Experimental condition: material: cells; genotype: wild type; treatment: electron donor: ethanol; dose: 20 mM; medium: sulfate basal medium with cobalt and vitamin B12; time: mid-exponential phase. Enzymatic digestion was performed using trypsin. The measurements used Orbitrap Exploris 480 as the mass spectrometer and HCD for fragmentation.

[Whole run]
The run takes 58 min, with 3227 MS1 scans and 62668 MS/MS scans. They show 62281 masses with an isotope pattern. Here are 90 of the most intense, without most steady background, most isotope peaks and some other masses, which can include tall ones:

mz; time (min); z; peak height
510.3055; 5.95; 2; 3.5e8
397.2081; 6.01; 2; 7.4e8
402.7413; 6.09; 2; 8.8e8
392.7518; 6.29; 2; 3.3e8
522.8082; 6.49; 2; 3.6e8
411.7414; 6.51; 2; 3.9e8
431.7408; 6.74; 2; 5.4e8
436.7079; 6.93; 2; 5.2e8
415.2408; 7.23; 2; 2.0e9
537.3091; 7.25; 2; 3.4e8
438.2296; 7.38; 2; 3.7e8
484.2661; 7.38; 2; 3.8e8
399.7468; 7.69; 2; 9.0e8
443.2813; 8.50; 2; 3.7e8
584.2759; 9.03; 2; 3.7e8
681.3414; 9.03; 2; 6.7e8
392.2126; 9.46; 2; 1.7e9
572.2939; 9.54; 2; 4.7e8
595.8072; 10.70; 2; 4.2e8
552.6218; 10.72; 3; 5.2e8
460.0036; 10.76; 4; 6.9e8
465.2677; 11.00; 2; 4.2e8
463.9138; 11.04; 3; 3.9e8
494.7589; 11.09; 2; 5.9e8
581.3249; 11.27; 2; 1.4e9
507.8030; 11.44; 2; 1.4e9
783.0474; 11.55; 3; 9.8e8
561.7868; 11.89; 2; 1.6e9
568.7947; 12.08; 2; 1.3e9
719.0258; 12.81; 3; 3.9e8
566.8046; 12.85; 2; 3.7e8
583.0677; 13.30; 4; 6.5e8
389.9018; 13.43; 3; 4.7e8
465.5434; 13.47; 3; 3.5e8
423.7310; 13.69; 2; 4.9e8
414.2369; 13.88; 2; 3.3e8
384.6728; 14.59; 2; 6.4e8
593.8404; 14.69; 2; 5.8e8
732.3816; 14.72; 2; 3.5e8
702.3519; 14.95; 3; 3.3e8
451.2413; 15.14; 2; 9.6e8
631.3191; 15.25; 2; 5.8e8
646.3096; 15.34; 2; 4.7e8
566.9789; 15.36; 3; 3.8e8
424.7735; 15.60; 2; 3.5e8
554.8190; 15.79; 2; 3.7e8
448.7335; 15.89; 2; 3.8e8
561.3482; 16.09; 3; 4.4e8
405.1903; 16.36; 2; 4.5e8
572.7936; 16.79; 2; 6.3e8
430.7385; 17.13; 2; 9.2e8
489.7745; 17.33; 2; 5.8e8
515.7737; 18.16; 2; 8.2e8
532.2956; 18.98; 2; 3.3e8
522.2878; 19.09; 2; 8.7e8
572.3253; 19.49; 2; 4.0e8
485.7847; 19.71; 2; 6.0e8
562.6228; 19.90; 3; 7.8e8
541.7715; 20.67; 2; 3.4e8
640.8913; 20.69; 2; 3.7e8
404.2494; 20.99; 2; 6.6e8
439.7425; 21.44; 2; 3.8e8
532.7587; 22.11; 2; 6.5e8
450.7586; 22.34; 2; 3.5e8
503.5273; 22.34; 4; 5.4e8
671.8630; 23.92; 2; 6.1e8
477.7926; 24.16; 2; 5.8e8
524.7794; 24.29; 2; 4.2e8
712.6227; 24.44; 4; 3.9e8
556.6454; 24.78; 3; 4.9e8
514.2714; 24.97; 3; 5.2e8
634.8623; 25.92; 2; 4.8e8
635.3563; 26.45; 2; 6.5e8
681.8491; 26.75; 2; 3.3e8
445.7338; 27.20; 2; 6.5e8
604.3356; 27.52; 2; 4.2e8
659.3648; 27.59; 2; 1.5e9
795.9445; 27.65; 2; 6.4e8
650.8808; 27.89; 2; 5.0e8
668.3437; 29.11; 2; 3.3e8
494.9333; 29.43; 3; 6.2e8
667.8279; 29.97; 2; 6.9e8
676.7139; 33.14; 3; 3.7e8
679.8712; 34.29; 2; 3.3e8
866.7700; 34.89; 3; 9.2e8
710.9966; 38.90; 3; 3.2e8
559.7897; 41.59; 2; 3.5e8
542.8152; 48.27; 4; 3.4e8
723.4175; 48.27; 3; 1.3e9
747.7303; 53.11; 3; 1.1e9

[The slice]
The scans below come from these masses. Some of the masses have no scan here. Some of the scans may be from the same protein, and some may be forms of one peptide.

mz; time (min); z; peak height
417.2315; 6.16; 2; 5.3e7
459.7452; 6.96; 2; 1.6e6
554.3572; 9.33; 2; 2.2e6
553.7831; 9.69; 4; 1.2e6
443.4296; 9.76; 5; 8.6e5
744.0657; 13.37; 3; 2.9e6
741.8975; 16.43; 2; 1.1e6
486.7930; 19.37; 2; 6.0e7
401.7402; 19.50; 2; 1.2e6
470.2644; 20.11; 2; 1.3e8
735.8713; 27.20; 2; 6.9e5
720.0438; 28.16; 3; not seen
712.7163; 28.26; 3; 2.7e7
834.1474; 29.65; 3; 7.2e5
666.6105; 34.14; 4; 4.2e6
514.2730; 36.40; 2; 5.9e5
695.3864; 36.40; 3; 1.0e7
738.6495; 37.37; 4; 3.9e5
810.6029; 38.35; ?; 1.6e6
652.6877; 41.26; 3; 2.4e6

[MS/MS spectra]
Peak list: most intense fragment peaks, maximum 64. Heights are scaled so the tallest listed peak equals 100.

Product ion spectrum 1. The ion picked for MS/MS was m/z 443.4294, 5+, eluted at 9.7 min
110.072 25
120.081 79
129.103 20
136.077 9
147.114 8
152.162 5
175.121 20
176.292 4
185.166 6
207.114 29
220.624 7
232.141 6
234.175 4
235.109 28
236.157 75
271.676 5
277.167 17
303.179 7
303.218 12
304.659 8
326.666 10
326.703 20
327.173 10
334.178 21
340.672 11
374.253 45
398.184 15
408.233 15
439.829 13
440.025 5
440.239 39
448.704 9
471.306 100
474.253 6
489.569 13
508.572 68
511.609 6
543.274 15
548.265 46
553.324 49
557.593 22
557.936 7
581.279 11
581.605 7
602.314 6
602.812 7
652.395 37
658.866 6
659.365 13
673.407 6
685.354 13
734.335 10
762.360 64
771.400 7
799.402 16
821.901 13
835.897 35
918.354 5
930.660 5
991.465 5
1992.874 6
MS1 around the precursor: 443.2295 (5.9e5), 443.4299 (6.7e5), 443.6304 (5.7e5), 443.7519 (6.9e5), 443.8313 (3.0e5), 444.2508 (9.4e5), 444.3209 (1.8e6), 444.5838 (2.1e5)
Suggested sequence: TRPMGHDTIERGDGFAPAKR with an M+1 precursor (confidence 99%)
Fragment annotation: 110.072 [immonium H]; 120.081 [immonium F]; 175.121 [y1]; 236.157 [y4(2+)]; 271.676 [y5(2+)]; 303.218 [y2]; 340.672 [b6(2+)]; 374.253 [y3]; 398.184 [b7(2+)]; 439.829 [precursor-NH3(5+)]; 440.025 [precursor-NH3(5+) iso1]; 448.704 [b8(2+)]; 471.306 [y4]; 489.569 [b13(3+)]; 508.572 [b14(3+)]; 511.609 [y14(3+)]; 543.274 [b5]; 557.593 [b15(3+)]; 581.279 [b16(3+)]; 602.314 [y11(2+)]; 602.812 [y11(2+) iso1]; 658.866 [y12(2+)]; 659.365 [y12(2+) iso1]; 762.360 [b14(2+)]; 835.897 [b15(2+)]

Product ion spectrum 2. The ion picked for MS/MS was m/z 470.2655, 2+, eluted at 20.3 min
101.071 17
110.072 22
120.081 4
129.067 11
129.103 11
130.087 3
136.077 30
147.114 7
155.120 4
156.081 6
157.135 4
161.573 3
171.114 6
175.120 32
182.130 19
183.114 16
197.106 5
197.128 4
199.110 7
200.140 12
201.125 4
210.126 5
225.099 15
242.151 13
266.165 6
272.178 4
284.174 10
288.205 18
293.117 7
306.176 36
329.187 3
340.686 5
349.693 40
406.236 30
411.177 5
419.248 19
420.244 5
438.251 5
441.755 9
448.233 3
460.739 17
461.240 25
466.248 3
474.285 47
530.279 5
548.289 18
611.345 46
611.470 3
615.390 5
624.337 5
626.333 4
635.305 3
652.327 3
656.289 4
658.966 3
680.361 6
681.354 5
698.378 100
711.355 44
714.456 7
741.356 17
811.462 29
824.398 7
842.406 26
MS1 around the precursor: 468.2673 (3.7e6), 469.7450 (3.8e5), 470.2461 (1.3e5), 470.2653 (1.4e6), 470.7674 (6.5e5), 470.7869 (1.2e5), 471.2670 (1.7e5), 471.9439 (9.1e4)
Suggested sequence: GALSHWIR (confidence 99%)
Fragment annotation: 101.071 [a2]; 110.072 [immonium H]; 129.067 [b2]; 175.120 [y1]; 183.114 [int LS-H2O]; 197.106 [int SH-CO]; 201.125 [int LS]; 225.099 [int SH]; 242.151 [b3]; 288.205 [y2]; 306.176 [y4(2+)]; 329.187 [b4]; 340.686 [y5-H2O(2+)]; 349.693 [y5(2+)]; 406.236 [y6(2+)]; 411.177 [int SHW]; 438.251 [a5]; 441.755 [y7(2+)]; 448.233 [b5-H2O]; 466.248 [b5]; 474.285 [y3]; 611.345 [y4]; 652.327 [b6]; 680.361 [y5-H2O]; 681.354 [y5-NH3]; 698.378 [y5]; 811.462 [y6]

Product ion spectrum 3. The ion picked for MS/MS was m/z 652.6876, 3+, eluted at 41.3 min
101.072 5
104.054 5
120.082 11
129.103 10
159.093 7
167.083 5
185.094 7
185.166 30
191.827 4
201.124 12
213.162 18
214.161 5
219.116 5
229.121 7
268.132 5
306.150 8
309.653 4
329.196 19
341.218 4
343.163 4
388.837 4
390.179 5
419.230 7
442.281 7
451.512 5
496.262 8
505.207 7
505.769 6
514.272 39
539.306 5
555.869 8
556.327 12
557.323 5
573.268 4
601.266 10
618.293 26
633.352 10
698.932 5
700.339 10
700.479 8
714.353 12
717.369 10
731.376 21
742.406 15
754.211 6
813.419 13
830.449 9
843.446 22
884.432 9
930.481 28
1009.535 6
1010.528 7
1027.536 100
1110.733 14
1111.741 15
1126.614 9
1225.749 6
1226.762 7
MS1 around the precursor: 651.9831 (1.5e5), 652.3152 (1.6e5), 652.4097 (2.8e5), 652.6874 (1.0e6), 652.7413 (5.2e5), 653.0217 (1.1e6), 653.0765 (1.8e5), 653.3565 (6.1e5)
Suggested sequence: IDNFQLVVPSTWNLGPR (confidence 99%)
Fragment annotation: 101.072 [immonium Q]; 120.082 [immonium F]; 159.093 [immonium W]; 167.083 [int PS-H2O]; 185.094 [int PS]; 185.166 [int LV-CO]; 201.124 [a2]; 213.162 [int LV]; 229.121 [b2]; 329.196 [y3]; 341.218 [int QLV]; 343.163 [b3]; 390.179 [int NFQ]; 442.281 [y4]; 505.207 [int DNFQ]; 505.769 [y9-NH3(2+)]; 514.272 [y9(2+)]; 539.306 [y5-NH3]; 556.327 [y5]; 601.266 [b5-NH3]; 618.293 [b5]; 714.353 [b6-NH3]; 731.376 [b6]; 742.406 [y6]; 813.419 [b7-NH3]; 830.449 [b7]; 843.446 [y7]; 930.481 [y8]; 1009.535 [b9-NH3]; 1010.528 [y9-NH3]; 1027.536 [y9]; 1126.614 [y10]

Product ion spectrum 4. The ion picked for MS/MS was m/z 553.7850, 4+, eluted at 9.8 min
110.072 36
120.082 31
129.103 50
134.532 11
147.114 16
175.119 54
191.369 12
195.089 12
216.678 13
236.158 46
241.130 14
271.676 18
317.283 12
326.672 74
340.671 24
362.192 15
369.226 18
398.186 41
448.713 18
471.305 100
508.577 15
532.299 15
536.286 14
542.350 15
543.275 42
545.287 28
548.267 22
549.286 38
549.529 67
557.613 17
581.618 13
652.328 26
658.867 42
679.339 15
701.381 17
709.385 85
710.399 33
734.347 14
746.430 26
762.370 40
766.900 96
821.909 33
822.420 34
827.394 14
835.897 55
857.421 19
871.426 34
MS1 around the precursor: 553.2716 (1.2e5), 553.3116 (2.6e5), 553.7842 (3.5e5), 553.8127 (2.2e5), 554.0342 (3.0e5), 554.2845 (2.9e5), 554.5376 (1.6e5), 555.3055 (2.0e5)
Suggested sequence: TRPMGHDTIERGDGFAPAKR (confidence 99%)
Fragment annotation: 110.072 [immonium H]; 120.082 [immonium F]; 175.119 [y1]; 195.089 [int GH]; 236.158 [y4(2+)]; 241.130 [b2-NH3]; 271.676 [y5(2+)]; 340.671 [b6(2+)]; 398.186 [b7(2+)]; 448.713 [b8(2+)]; 471.305 [y4]; 508.577 [b14(3+)]; 542.350 [y5]; 543.275 [b5]; 549.286 [precursor-H2O(4+)]; 549.529 [precursor-NH3(4+)]; 652.328 [y18(3+)]; 658.867 [y12(2+)]; 709.385 [y13(2+)]; 746.430 [y7]; 762.370 [b14(2+)]; 766.900 [y14(2+)]; 827.394 [b15-NH3(2+)]; 835.897 [b15(2+)]; 871.426 [b16(2+)]

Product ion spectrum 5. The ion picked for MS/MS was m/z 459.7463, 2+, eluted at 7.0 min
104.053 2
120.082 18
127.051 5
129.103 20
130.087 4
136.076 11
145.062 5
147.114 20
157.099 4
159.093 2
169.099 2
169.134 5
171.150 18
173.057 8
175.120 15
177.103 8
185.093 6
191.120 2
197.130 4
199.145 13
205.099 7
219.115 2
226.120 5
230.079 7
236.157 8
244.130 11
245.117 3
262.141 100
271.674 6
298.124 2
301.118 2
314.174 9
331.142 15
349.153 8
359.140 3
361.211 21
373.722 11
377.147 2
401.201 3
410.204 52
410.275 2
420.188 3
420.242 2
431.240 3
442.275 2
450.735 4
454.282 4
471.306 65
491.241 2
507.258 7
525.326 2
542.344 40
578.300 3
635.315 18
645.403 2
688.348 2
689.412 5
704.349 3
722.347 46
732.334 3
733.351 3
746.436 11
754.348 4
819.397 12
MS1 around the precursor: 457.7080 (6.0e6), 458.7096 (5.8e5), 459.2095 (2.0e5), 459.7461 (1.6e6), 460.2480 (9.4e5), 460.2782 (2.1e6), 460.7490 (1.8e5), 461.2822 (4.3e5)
Against scan 4, this peptide measures about 1293.63 Da lighter. The peaks in common include that scan's y1, y4, y4(2+), y5, y5(2+) and y7.
Suggested sequence: GDGFAPAKR (confidence 99%)
Fragment annotation: 120.082 [immonium F]; 145.062 [a2]; 173.057 [b2]; 175.120 [y1]; 230.079 [b3]; 236.157 [y4(2+)]; 271.674 [y5(2+)]; 349.153 [a4]; 359.140 [b4-H2O]; 373.722 [y7(2+)]; 377.147 [b4]; 431.240 [y8(2+)]; 450.735 [precursor-H2O(2+)]; 454.282 [y4-NH3]; 471.306 [y4]; 542.344 [y5]; 689.412 [y6]; 746.436 [y7]

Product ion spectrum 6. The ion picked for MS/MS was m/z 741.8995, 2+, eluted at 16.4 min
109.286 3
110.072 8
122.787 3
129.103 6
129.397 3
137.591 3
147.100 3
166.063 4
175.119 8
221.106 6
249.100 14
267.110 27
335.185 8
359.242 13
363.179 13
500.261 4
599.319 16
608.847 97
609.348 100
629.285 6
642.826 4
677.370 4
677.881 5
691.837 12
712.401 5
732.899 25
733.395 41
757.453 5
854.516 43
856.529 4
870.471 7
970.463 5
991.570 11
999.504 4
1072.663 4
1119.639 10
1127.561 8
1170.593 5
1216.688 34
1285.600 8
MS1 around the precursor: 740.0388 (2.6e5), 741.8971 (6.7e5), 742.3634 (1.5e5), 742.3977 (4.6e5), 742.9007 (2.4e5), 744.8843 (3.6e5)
Suggested sequence: EHPGAHPALVDALR (confidence 99%)
Fragment annotation: 110.072 [immonium H]; 175.119 [y1]; 249.100 [b2-H2O]; 267.110 [b2]; 359.242 [y3]; 363.179 [int HPGA]; 608.847 [y12(2+)]; 609.348 [y12(2+) iso1]; 629.285 [b6]; 677.370 [y13(2+)]; 732.899 [precursor-H2O(2+)]; 733.395 [precursor-NH3(2+)]; 757.453 [y7]; 854.516 [y8]; 991.570 [y9]; 1119.639 [y11]; 1216.688 [y12]

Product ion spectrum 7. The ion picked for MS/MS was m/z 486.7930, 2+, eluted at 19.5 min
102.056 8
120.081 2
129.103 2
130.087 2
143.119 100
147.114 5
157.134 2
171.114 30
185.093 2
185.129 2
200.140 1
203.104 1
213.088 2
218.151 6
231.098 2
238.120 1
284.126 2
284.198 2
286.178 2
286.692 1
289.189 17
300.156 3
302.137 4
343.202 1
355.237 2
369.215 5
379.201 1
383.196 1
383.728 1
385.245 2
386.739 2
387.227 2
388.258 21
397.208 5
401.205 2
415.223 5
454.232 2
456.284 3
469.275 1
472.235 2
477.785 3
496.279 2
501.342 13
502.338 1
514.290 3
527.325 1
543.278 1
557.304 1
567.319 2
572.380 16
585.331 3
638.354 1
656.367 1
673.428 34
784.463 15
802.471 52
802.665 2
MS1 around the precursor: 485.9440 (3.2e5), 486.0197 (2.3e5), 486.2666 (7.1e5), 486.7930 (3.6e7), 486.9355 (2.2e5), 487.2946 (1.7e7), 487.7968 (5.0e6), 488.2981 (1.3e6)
Suggested sequence: GIETAIVAAK (confidence 99%)
Fragment annotation: 102.056 [immonium E]; 129.103 [y1-H2O]; 130.087 [y1-NH3]; 143.119 [a2]; 147.114 [y1]; 157.134 [int AI-CO]; 171.114 [b2]; 185.129 [int AI]; 200.140 [y2-H2O]; 203.104 [int ET-CO]; 213.088 [int ET-H2O]; 218.151 [y2]; 231.098 [int ET]; 284.126 [int ETA-H2O]; 284.198 [int AIV]; 286.178 [int TAI]; 286.692 [y6(2+)]; 289.189 [y3]; 300.156 [b3]; 302.137 [int ETA]; 355.237 [int AIVA]; 383.196 [b4-H2O]; 385.245 [int TAIV]; 388.258 [y4]; 401.205 [b4]; 415.223 [int IETA]; 454.232 [b5-H2O]; 477.785 [precursor-H2O(2+)]; 501.342 [y5]; 567.319 [b6-H2O]; 572.380 [y6]; 585.331 [b6]; 673.428 [y7]; 784.463 [y8-H2O]; 802.471 [y8]

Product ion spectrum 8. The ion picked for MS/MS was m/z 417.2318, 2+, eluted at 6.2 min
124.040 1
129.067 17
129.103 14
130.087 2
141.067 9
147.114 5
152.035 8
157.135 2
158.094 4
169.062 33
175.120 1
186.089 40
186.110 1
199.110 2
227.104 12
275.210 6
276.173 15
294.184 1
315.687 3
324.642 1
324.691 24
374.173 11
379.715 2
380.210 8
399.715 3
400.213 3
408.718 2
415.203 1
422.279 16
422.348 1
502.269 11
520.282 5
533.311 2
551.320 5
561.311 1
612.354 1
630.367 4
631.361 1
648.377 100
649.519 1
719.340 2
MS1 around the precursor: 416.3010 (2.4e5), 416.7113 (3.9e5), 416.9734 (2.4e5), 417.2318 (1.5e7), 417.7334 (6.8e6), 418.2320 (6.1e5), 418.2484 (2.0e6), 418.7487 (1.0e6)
Suggested sequence: GQPEFKK (confidence 95%)
Fragment annotation: 129.103 [y1-H2O]; 130.087 [y1-NH3]; 147.114 [y1]; 158.094 [a2]; 169.062 [b2-NH3]; 186.089 [b2]; 199.110 [int PE-CO]; 227.104 [int PE]; 275.210 [y2]; 276.173 [int FK]; 315.687 [y5-H2O(2+)]; 324.691 [y5(2+)]; 374.173 [int PEF]; 379.715 [y6-H2O(2+)]; 380.210 [y6-NH3(2+)]; 408.718 [precursor-NH3(2+)]; 422.279 [y3]; 502.269 [int PEFK]; 533.311 [y4-H2O]; 551.320 [y4]; 630.367 [y5-H2O]; 648.377 [y5]

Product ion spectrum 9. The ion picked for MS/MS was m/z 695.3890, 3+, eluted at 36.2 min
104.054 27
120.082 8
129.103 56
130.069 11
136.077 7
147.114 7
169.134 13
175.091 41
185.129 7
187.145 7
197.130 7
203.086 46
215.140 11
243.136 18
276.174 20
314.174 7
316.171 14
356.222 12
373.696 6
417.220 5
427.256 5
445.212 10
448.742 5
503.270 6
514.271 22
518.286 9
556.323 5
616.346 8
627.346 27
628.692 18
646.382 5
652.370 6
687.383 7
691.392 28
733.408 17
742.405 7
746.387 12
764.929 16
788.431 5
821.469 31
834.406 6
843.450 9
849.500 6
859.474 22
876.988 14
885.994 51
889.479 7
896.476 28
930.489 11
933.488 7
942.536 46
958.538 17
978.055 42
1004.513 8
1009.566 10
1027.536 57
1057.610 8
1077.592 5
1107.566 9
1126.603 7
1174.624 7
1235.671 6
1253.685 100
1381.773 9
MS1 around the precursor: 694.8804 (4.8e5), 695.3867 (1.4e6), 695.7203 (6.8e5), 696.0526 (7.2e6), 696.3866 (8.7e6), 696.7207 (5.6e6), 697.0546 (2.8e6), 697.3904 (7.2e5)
Against scan 3, the neutral mass is about 128.10 Da heavier. Shared peaks include scan 3's y5, y6, y7, y8, y9, y9(2+) and y10. Moved by the same mass: scan 3's b5 to 746.387 (b6 here), b6 to 859.474 (b7 here), b7 to 958.538 (b8 here).
Suggested sequence: KIDNFQLVVPSTWNLGPR (confidence 90%)
Fragment annotation: 120.082 [immonium F]; 373.696 [b6(2+)]; 514.271 [y9(2+)]; 556.323 [y5]; 742.405 [y6]; 746.387 [b6]; 843.450 [y7]; 859.474 [b7]; 930.489 [y8]; 958.538 [b8]; 1027.536 [y9]; 1057.610 [b9]; 1126.603 [y10]
Looks chimeric with: TKGEAAVEIAAGVTTALEQAR (3+, m/z 696.05): 616.346 [y5]; 687.383 [y6]; 788.431 [y7]; 889.479 [y8]

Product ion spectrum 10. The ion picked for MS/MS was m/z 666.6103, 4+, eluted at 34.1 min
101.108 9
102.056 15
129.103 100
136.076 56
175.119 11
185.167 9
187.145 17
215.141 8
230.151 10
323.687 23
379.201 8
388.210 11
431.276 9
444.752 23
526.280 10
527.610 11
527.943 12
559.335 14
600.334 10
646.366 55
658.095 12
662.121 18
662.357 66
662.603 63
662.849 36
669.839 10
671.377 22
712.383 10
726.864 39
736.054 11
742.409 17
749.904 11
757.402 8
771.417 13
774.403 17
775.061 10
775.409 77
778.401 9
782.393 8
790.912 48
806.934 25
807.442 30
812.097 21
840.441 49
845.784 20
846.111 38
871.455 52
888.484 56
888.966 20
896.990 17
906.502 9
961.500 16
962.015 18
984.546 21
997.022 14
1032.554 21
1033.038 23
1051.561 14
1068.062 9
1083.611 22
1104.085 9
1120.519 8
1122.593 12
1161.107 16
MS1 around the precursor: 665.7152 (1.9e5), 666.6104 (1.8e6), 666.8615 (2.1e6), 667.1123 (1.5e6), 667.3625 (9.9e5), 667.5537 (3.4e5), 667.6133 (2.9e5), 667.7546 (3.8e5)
Suggested sequence: unassigned

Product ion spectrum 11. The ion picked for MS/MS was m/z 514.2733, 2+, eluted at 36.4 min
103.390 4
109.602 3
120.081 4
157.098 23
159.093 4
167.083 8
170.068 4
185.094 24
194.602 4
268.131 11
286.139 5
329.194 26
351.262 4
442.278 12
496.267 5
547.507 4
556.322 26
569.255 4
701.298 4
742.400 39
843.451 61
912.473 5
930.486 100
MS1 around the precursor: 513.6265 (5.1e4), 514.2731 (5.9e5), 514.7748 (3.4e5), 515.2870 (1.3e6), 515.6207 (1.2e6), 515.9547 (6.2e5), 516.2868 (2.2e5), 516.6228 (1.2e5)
Relative to scan 3, the neutral mass is about 928.51 Da lighter. Shared peaks include scan 3's y3, y4, y5, y6, y7 and y8.
Suggested sequence: PSTWNLGPR (confidence 99%)
Fragment annotation: 157.098 [a2]; 159.093 [immonium W]; 167.083 [b2-H2O]; 185.094 [b2]; 268.131 [b3-H2O]; 286.139 [b3]; 329.194 [y3]; 442.278 [y4]; 556.322 [y5]; 742.400 [y6]; 843.451 [y7]; 912.473 [y8-H2O]; 930.486 [y8]

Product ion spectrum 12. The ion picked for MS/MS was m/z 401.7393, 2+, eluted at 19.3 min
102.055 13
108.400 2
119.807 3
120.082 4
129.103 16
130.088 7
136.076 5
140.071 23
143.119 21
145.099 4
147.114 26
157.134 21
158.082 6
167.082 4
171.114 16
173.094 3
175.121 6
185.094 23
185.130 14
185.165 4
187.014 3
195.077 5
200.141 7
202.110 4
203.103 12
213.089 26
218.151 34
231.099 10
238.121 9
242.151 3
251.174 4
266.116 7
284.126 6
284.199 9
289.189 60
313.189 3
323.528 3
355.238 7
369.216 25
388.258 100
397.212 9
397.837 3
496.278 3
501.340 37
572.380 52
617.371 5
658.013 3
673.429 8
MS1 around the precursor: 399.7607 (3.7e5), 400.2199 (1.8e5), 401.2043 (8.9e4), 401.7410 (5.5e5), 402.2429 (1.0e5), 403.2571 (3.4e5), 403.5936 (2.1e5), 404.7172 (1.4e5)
Relative to scan 7, the neutral mass is about 170.11 Da lighter. Recurring here: scan 7's y1, y2, y3, y4, y5, y6 and y7. Shifted by that mass: that scan's b4 to 231.099 (b2 here).
Suggested sequence: ETAIVAAK (confidence 99%)
Fragment annotation: 102.055 [a1]; 129.103 [y1-H2O]; 130.088 [y1-NH3]; 143.119 [int VA-CO]; 145.099 [int TA-CO]; 147.114 [y1]; 157.134 [int AI-CO]; 171.114 [int VA]; 173.094 [int TA]; 185.130 [int AI]; 200.141 [y2-H2O]; 203.103 [a2]; 213.089 [b2-H2O]; 218.151 [y2]; 231.099 [b2]; 242.151 [int VAA]; 251.174 [y5(2+)]; 284.126 [b3-H2O]; 284.199 [int AIV]; 289.189 [y3]; 355.238 [int AIVA]; 388.258 [y4]; 397.212 [b4-H2O]; 496.278 [b5-H2O]; 501.340 [y5]; 572.380 [y6]; 673.429 [y7]

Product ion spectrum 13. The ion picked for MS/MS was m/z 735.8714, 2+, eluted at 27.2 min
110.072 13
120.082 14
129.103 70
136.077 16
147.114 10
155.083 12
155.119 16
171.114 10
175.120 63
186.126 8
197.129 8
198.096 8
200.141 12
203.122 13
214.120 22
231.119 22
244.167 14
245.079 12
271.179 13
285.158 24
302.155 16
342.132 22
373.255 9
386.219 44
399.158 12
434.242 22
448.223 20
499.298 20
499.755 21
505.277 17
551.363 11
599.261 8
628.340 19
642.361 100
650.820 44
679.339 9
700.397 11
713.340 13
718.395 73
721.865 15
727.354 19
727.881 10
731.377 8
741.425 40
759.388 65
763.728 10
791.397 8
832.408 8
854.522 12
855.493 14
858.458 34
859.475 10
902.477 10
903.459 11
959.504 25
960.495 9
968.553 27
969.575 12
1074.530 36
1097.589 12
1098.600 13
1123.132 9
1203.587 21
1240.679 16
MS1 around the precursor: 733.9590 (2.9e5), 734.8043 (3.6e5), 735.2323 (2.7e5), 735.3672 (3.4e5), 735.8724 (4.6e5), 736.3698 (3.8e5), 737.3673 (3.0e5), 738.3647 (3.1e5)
Suggested sequence: IGPEDTVMEIGPGR (confidence 99%)
Fragment annotation: 171.114 [b2]; 175.120 [y1]; 342.132 [int PED]; 386.219 [y4]; 499.298 [y5]; 628.340 [y6]; 650.820 [y12(2+)]; 679.339 [y13(2+)]; 727.354 [precursor-NH3(2+)]; 759.388 [y7]; 858.458 [y8]; 959.504 [y9]; 1074.530 [y10]; 1203.587 [y11]
Looks chimeric with: VMAAENLVPGDVVR (2+, m/z 735.40): 231.119 [b2]; 302.155 [b3]; 373.255 [y3]; 642.361 [y6]; 741.425 [y7]; 968.553 [y9]

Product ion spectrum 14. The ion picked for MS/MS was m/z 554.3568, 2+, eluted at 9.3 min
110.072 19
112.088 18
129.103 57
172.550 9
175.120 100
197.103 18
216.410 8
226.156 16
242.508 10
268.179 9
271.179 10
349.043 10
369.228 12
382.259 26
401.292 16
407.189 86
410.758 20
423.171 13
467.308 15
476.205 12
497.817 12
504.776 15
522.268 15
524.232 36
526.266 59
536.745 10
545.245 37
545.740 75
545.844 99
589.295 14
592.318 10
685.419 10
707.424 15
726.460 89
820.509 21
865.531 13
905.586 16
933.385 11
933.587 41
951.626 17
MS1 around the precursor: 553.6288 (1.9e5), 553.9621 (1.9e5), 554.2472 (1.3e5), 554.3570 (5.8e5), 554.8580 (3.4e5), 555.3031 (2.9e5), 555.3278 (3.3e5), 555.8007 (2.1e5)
Suggested sequence: PKRPVEILR (confidence 98%)
Fragment annotation: 112.088 [immonium R-NH3]; 175.120 [y1]; 226.156 [b2]; 271.179 [y2-NH3]; 382.259 [b3]; 401.292 [y3]; 410.758 [b7(2+)]; 545.844 [precursor-NH3(2+)]; 707.424 [b6]; 726.460 [y6]; 820.509 [b7]; 865.531 [y7-NH3]; 933.587 [b8]

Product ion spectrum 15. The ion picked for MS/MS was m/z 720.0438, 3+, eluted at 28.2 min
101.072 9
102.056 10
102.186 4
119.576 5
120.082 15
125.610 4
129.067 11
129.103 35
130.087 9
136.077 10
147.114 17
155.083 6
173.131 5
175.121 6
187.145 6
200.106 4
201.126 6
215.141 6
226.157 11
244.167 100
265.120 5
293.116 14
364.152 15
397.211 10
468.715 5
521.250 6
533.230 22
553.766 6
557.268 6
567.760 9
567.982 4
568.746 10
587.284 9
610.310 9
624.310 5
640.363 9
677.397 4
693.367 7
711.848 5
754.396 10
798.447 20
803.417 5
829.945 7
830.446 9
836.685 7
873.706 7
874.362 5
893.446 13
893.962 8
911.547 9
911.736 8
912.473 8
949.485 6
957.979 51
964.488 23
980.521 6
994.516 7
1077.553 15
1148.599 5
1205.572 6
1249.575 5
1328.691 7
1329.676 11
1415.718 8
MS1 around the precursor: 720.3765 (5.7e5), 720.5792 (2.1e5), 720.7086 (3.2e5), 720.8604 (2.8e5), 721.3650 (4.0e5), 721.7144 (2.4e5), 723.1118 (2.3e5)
Suggested sequence: GAAGDKSPVEEALIGTPIADPK plus a sodium ion in place of a proton (+21.982 Da), site not determined (confidence 40%)
Fragment annotation: 101.072 [a2]; 102.056 [immonium E]; 129.067 [b2]; 129.103 [y1-H2O]; 130.087 [y1-NH3]; 147.114 [y1]; 200.106 [b3]; 226.157 [y2-H2O]; 244.167 [y2]; 397.211 [int PIAD]; 567.760 [b12(2+)]; 587.284 [b7]; 624.310 [b13(2+)]; 640.363 [y6]; 798.447 [y8]; 829.945 [y16(2+)]; 830.446 [y16(2+) iso1]; 949.485 [b20-NH3(2+)]; 957.979 [b20(2+)]

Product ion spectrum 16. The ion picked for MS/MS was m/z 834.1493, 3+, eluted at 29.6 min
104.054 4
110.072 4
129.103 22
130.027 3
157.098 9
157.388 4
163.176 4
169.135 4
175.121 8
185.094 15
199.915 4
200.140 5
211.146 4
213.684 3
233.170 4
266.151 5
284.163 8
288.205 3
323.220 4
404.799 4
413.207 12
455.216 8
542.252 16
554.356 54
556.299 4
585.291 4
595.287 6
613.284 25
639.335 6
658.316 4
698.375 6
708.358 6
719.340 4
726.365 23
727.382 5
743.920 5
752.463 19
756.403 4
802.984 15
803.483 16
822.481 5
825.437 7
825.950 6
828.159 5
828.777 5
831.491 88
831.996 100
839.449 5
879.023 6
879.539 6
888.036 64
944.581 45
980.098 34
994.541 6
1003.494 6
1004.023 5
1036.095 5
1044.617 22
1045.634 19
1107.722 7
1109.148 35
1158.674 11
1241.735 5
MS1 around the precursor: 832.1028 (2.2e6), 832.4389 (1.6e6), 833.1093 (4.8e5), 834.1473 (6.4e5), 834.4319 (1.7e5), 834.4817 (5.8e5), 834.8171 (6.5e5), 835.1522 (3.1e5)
Suggested sequence: SPVEEALIGTPIADPKRPVEILR (confidence 99%)
Fragment annotation: 157.098 [a2]; 175.121 [y1]; 185.094 [b2]; 211.146 [int PI]; 266.151 [b3-H2O]; 284.163 [b3]; 288.205 [y2]; 413.207 [b4]; 455.216 [int PVEE]; 542.252 [b5]; 554.356 [y9(2+)]; 585.291 [a6]; 595.287 [b6-H2O]; 613.284 [b6]; 639.335 [int PVEEAL]; 698.375 [a7]; 708.358 [b7-H2O]; 726.365 [b7]; 752.463 [y13(2+)]; 802.984 [y14(2+)]; 803.483 [y14(2+) iso1]; 822.481 [y15-H2O(2+)]; 828.159 [precursor-H2O(3+)]; 831.491 [y15(2+)]; 831.996 [y15(2+) iso1]; 839.449 [b8]; 879.023 [y16-H2O(2+)]; 879.539 [y16-NH3(2+)]; 888.036 [y16(2+)]; 944.581 [y17(2+)]; 980.098 [y18(2+)]; 1036.095 [y19-NH3(2+)]; 1044.617 [y19(2+)]; 1107.722 [y9]; 1109.148 [y20(2+)]; 1158.674 [y21(2+)]

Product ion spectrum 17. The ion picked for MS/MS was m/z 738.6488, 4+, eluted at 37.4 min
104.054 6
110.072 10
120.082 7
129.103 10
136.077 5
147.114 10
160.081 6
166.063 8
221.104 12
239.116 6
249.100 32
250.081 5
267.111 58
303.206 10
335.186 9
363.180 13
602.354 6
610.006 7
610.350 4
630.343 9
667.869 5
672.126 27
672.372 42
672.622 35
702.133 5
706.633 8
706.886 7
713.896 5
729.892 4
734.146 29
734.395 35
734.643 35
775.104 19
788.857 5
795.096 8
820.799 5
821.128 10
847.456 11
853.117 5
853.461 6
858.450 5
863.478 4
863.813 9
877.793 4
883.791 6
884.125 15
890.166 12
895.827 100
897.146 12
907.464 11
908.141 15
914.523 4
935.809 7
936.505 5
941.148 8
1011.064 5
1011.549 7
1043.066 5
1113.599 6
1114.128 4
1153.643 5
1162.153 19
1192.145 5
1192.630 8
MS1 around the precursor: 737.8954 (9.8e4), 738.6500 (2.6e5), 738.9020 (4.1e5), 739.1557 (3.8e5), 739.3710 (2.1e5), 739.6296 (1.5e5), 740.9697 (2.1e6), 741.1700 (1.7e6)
Suggested sequence: EHPGAHPALVDALRLDWSRLDALDGVK (confidence 90%)
Fragment annotation: 110.072 [immonium H]; 129.103 [y1-H2O]; 147.114 [y1]; 239.116 [a2]; 249.100 [b2-H2O]; 267.111 [b2]; 303.206 [y3]; 363.180 [int HPGA]; 602.354 [y6]; 610.006 [y16(3+)]; 630.343 [y11(2+)]; 672.126 [y25(4+)]; 672.372 [y25(4+) iso1]; 672.622 [y25(4+) iso2]; 734.146 [precursor-H2O(4+)]; 734.395 [precursor-NH3(4+)]; 734.643 [precursor-NH3(4+) iso1]; 775.104 [y21(3+)]; 820.799 [y22(3+)]; 821.128 [y22(3+) iso1]; 863.478 [y24(3+)]; 863.813 [y24(3+) iso1]; 883.791 [b24(3+)]; 884.125 [b24(3+) iso1]; 895.827 [y25(3+)]; 914.523 [y16(2+)]; 935.809 [b26(3+)]; 1153.643 [y21-NH3(2+)]; 1162.153 [y21(2+)]

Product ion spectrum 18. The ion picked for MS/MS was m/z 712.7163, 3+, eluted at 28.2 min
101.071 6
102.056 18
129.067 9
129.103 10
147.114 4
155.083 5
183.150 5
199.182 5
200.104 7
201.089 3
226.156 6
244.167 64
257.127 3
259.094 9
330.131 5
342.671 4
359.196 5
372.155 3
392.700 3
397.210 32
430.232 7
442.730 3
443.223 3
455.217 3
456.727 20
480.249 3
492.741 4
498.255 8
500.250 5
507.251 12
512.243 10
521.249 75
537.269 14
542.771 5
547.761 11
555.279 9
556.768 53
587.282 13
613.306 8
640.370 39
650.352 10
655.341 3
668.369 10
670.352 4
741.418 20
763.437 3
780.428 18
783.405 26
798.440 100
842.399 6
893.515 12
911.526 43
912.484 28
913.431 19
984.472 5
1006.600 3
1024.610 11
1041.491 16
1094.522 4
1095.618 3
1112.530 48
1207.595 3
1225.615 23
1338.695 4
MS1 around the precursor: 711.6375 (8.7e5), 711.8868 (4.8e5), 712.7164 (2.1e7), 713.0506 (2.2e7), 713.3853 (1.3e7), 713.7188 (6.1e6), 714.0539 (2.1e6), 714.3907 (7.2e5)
Suggested sequence: GAAGDKSPVEEALIGTPIADPK (confidence 99%)
Fragment annotation: 101.071 [a2]; 102.056 [immonium E]; 129.067 [b2]; 129.103 [y1-H2O]; 147.114 [y1]; 200.104 [b3]; 201.089 [int EA]; 226.156 [y2-H2O]; 244.167 [y2]; 257.127 [b4]; 259.094 [int EE]; 330.131 [int EEA]; 342.671 [b8(2+)]; 359.196 [y3]; 372.155 [b5]; 397.210 [int PIAD]; 430.232 [y4]; 455.217 [int PVEE]; 456.727 [b10(2+)]; 500.250 [b6]; 512.243 [b11-H2O(2+)]; 521.249 [b11(2+)]; 547.761 [b12-H2O(2+)]; 556.768 [b12(2+)]; 587.282 [b7]; 613.306 [b13(2+)]; 640.370 [y6]; 668.369 [y13-H2O(2+)]; 741.418 [y7]; 780.428 [y8-H2O]; 783.405 [b9]; 798.440 [y8]; 893.515 [y9-H2O]; 911.526 [y9]; 1006.600 [y10-H2O]; 1024.610 [y10]; 1041.491 [b11]; 1094.522 [b12-H2O]; 1112.530 [b12]; 1207.595 [b13-H2O]; 1225.615 [b13]; 1338.695 [b14]

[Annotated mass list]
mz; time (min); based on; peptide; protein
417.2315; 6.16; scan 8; GQPEFKK; Periplasmic [NiFe] hydrogenase large subunit (A0A4V0YR16)
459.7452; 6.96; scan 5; GDGFAPAKR; rsmA
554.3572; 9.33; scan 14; PKRPVEILR; Periplasmic [NiFe] hydrogenase large subunit (A0A4V0YR16)
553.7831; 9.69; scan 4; TRPMGHDTIERGDGFAPAKR; rsmA
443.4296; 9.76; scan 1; TRPMGHDTIERGDGFAPAKR with an M+1 precursor; rsmA
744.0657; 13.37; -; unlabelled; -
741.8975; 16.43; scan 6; EHPGAHPALVDALR; rsmA
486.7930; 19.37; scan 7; GIETAIVAAK; Periplasmic [NiFe] hydrogenase large subunit (A0A4V0YR16)
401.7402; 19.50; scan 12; ETAIVAAK; Periplasmic [NiFe] hydrogenase large subunit (A0A4V0YR16)
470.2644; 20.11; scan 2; GALSHWIR; Periplasmic [NiFe] hydrogenase large subunit (A0A4V0YR16)
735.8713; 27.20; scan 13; IGPEDTVMEIGPGR; rsmA
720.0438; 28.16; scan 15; GAAGDKSPVEEALIGTPIADPK with a sodium ion in place of a proton (+21.982 Da); the site is not settled (only a guess); Periplasmic [NiFe] hydrogenase large subunit (A0A4V0YR16), if the peptide is right
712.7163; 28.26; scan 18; GAAGDKSPVEEALIGTPIADPK; Periplasmic [NiFe] hydrogenase large subunit (A0A4V0YR16)
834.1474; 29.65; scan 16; SPVEEALIGTPIADPKRPVEILR; Periplasmic [NiFe] hydrogenase large subunit (A0A4V0YR16)
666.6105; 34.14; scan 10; unlabelled; -
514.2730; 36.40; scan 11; PSTWNLGPR; Periplasmic [NiFe] hydrogenase large subunit (A0A4V0YR16)
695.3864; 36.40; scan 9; KIDNFQLVVPSTWNLGPR; Periplasmic [NiFe] hydrogenase large subunit (A0A4V0YR16)
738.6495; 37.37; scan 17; EHPGAHPALVDALRLDWSRLDALDGVK; rsmA
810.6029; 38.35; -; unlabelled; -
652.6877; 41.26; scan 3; IDNFQLVVPSTWNLGPR; Periplasmic [NiFe] hydrogenase large subunit (A0A4V0YR16)

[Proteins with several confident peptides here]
- Scans 1, 4, 5, 6, 13 and 17: 5 peptides of Ribosomal RNA small subunit methyltransferase A (rsmA, A0A4V0YQU4, Solidesulfovibrio carbinolicus). These scans cover residues 2-21, 43-56 and 87-113 of its 276 residues.
- Scans 2, 3, 7, 8, 9, 11, 12, 14, 16 and 18: 10 peptides of Periplasmic [NiFe] hydrogenase large subunit (C3Y92_13770, A0A4V0YR16, Solidesulfovibrio carbinolicus). These scans cover residues 396-402, 429-438, 477-484 and 489-535 of its 564 residues. Scan 15 may belong here too.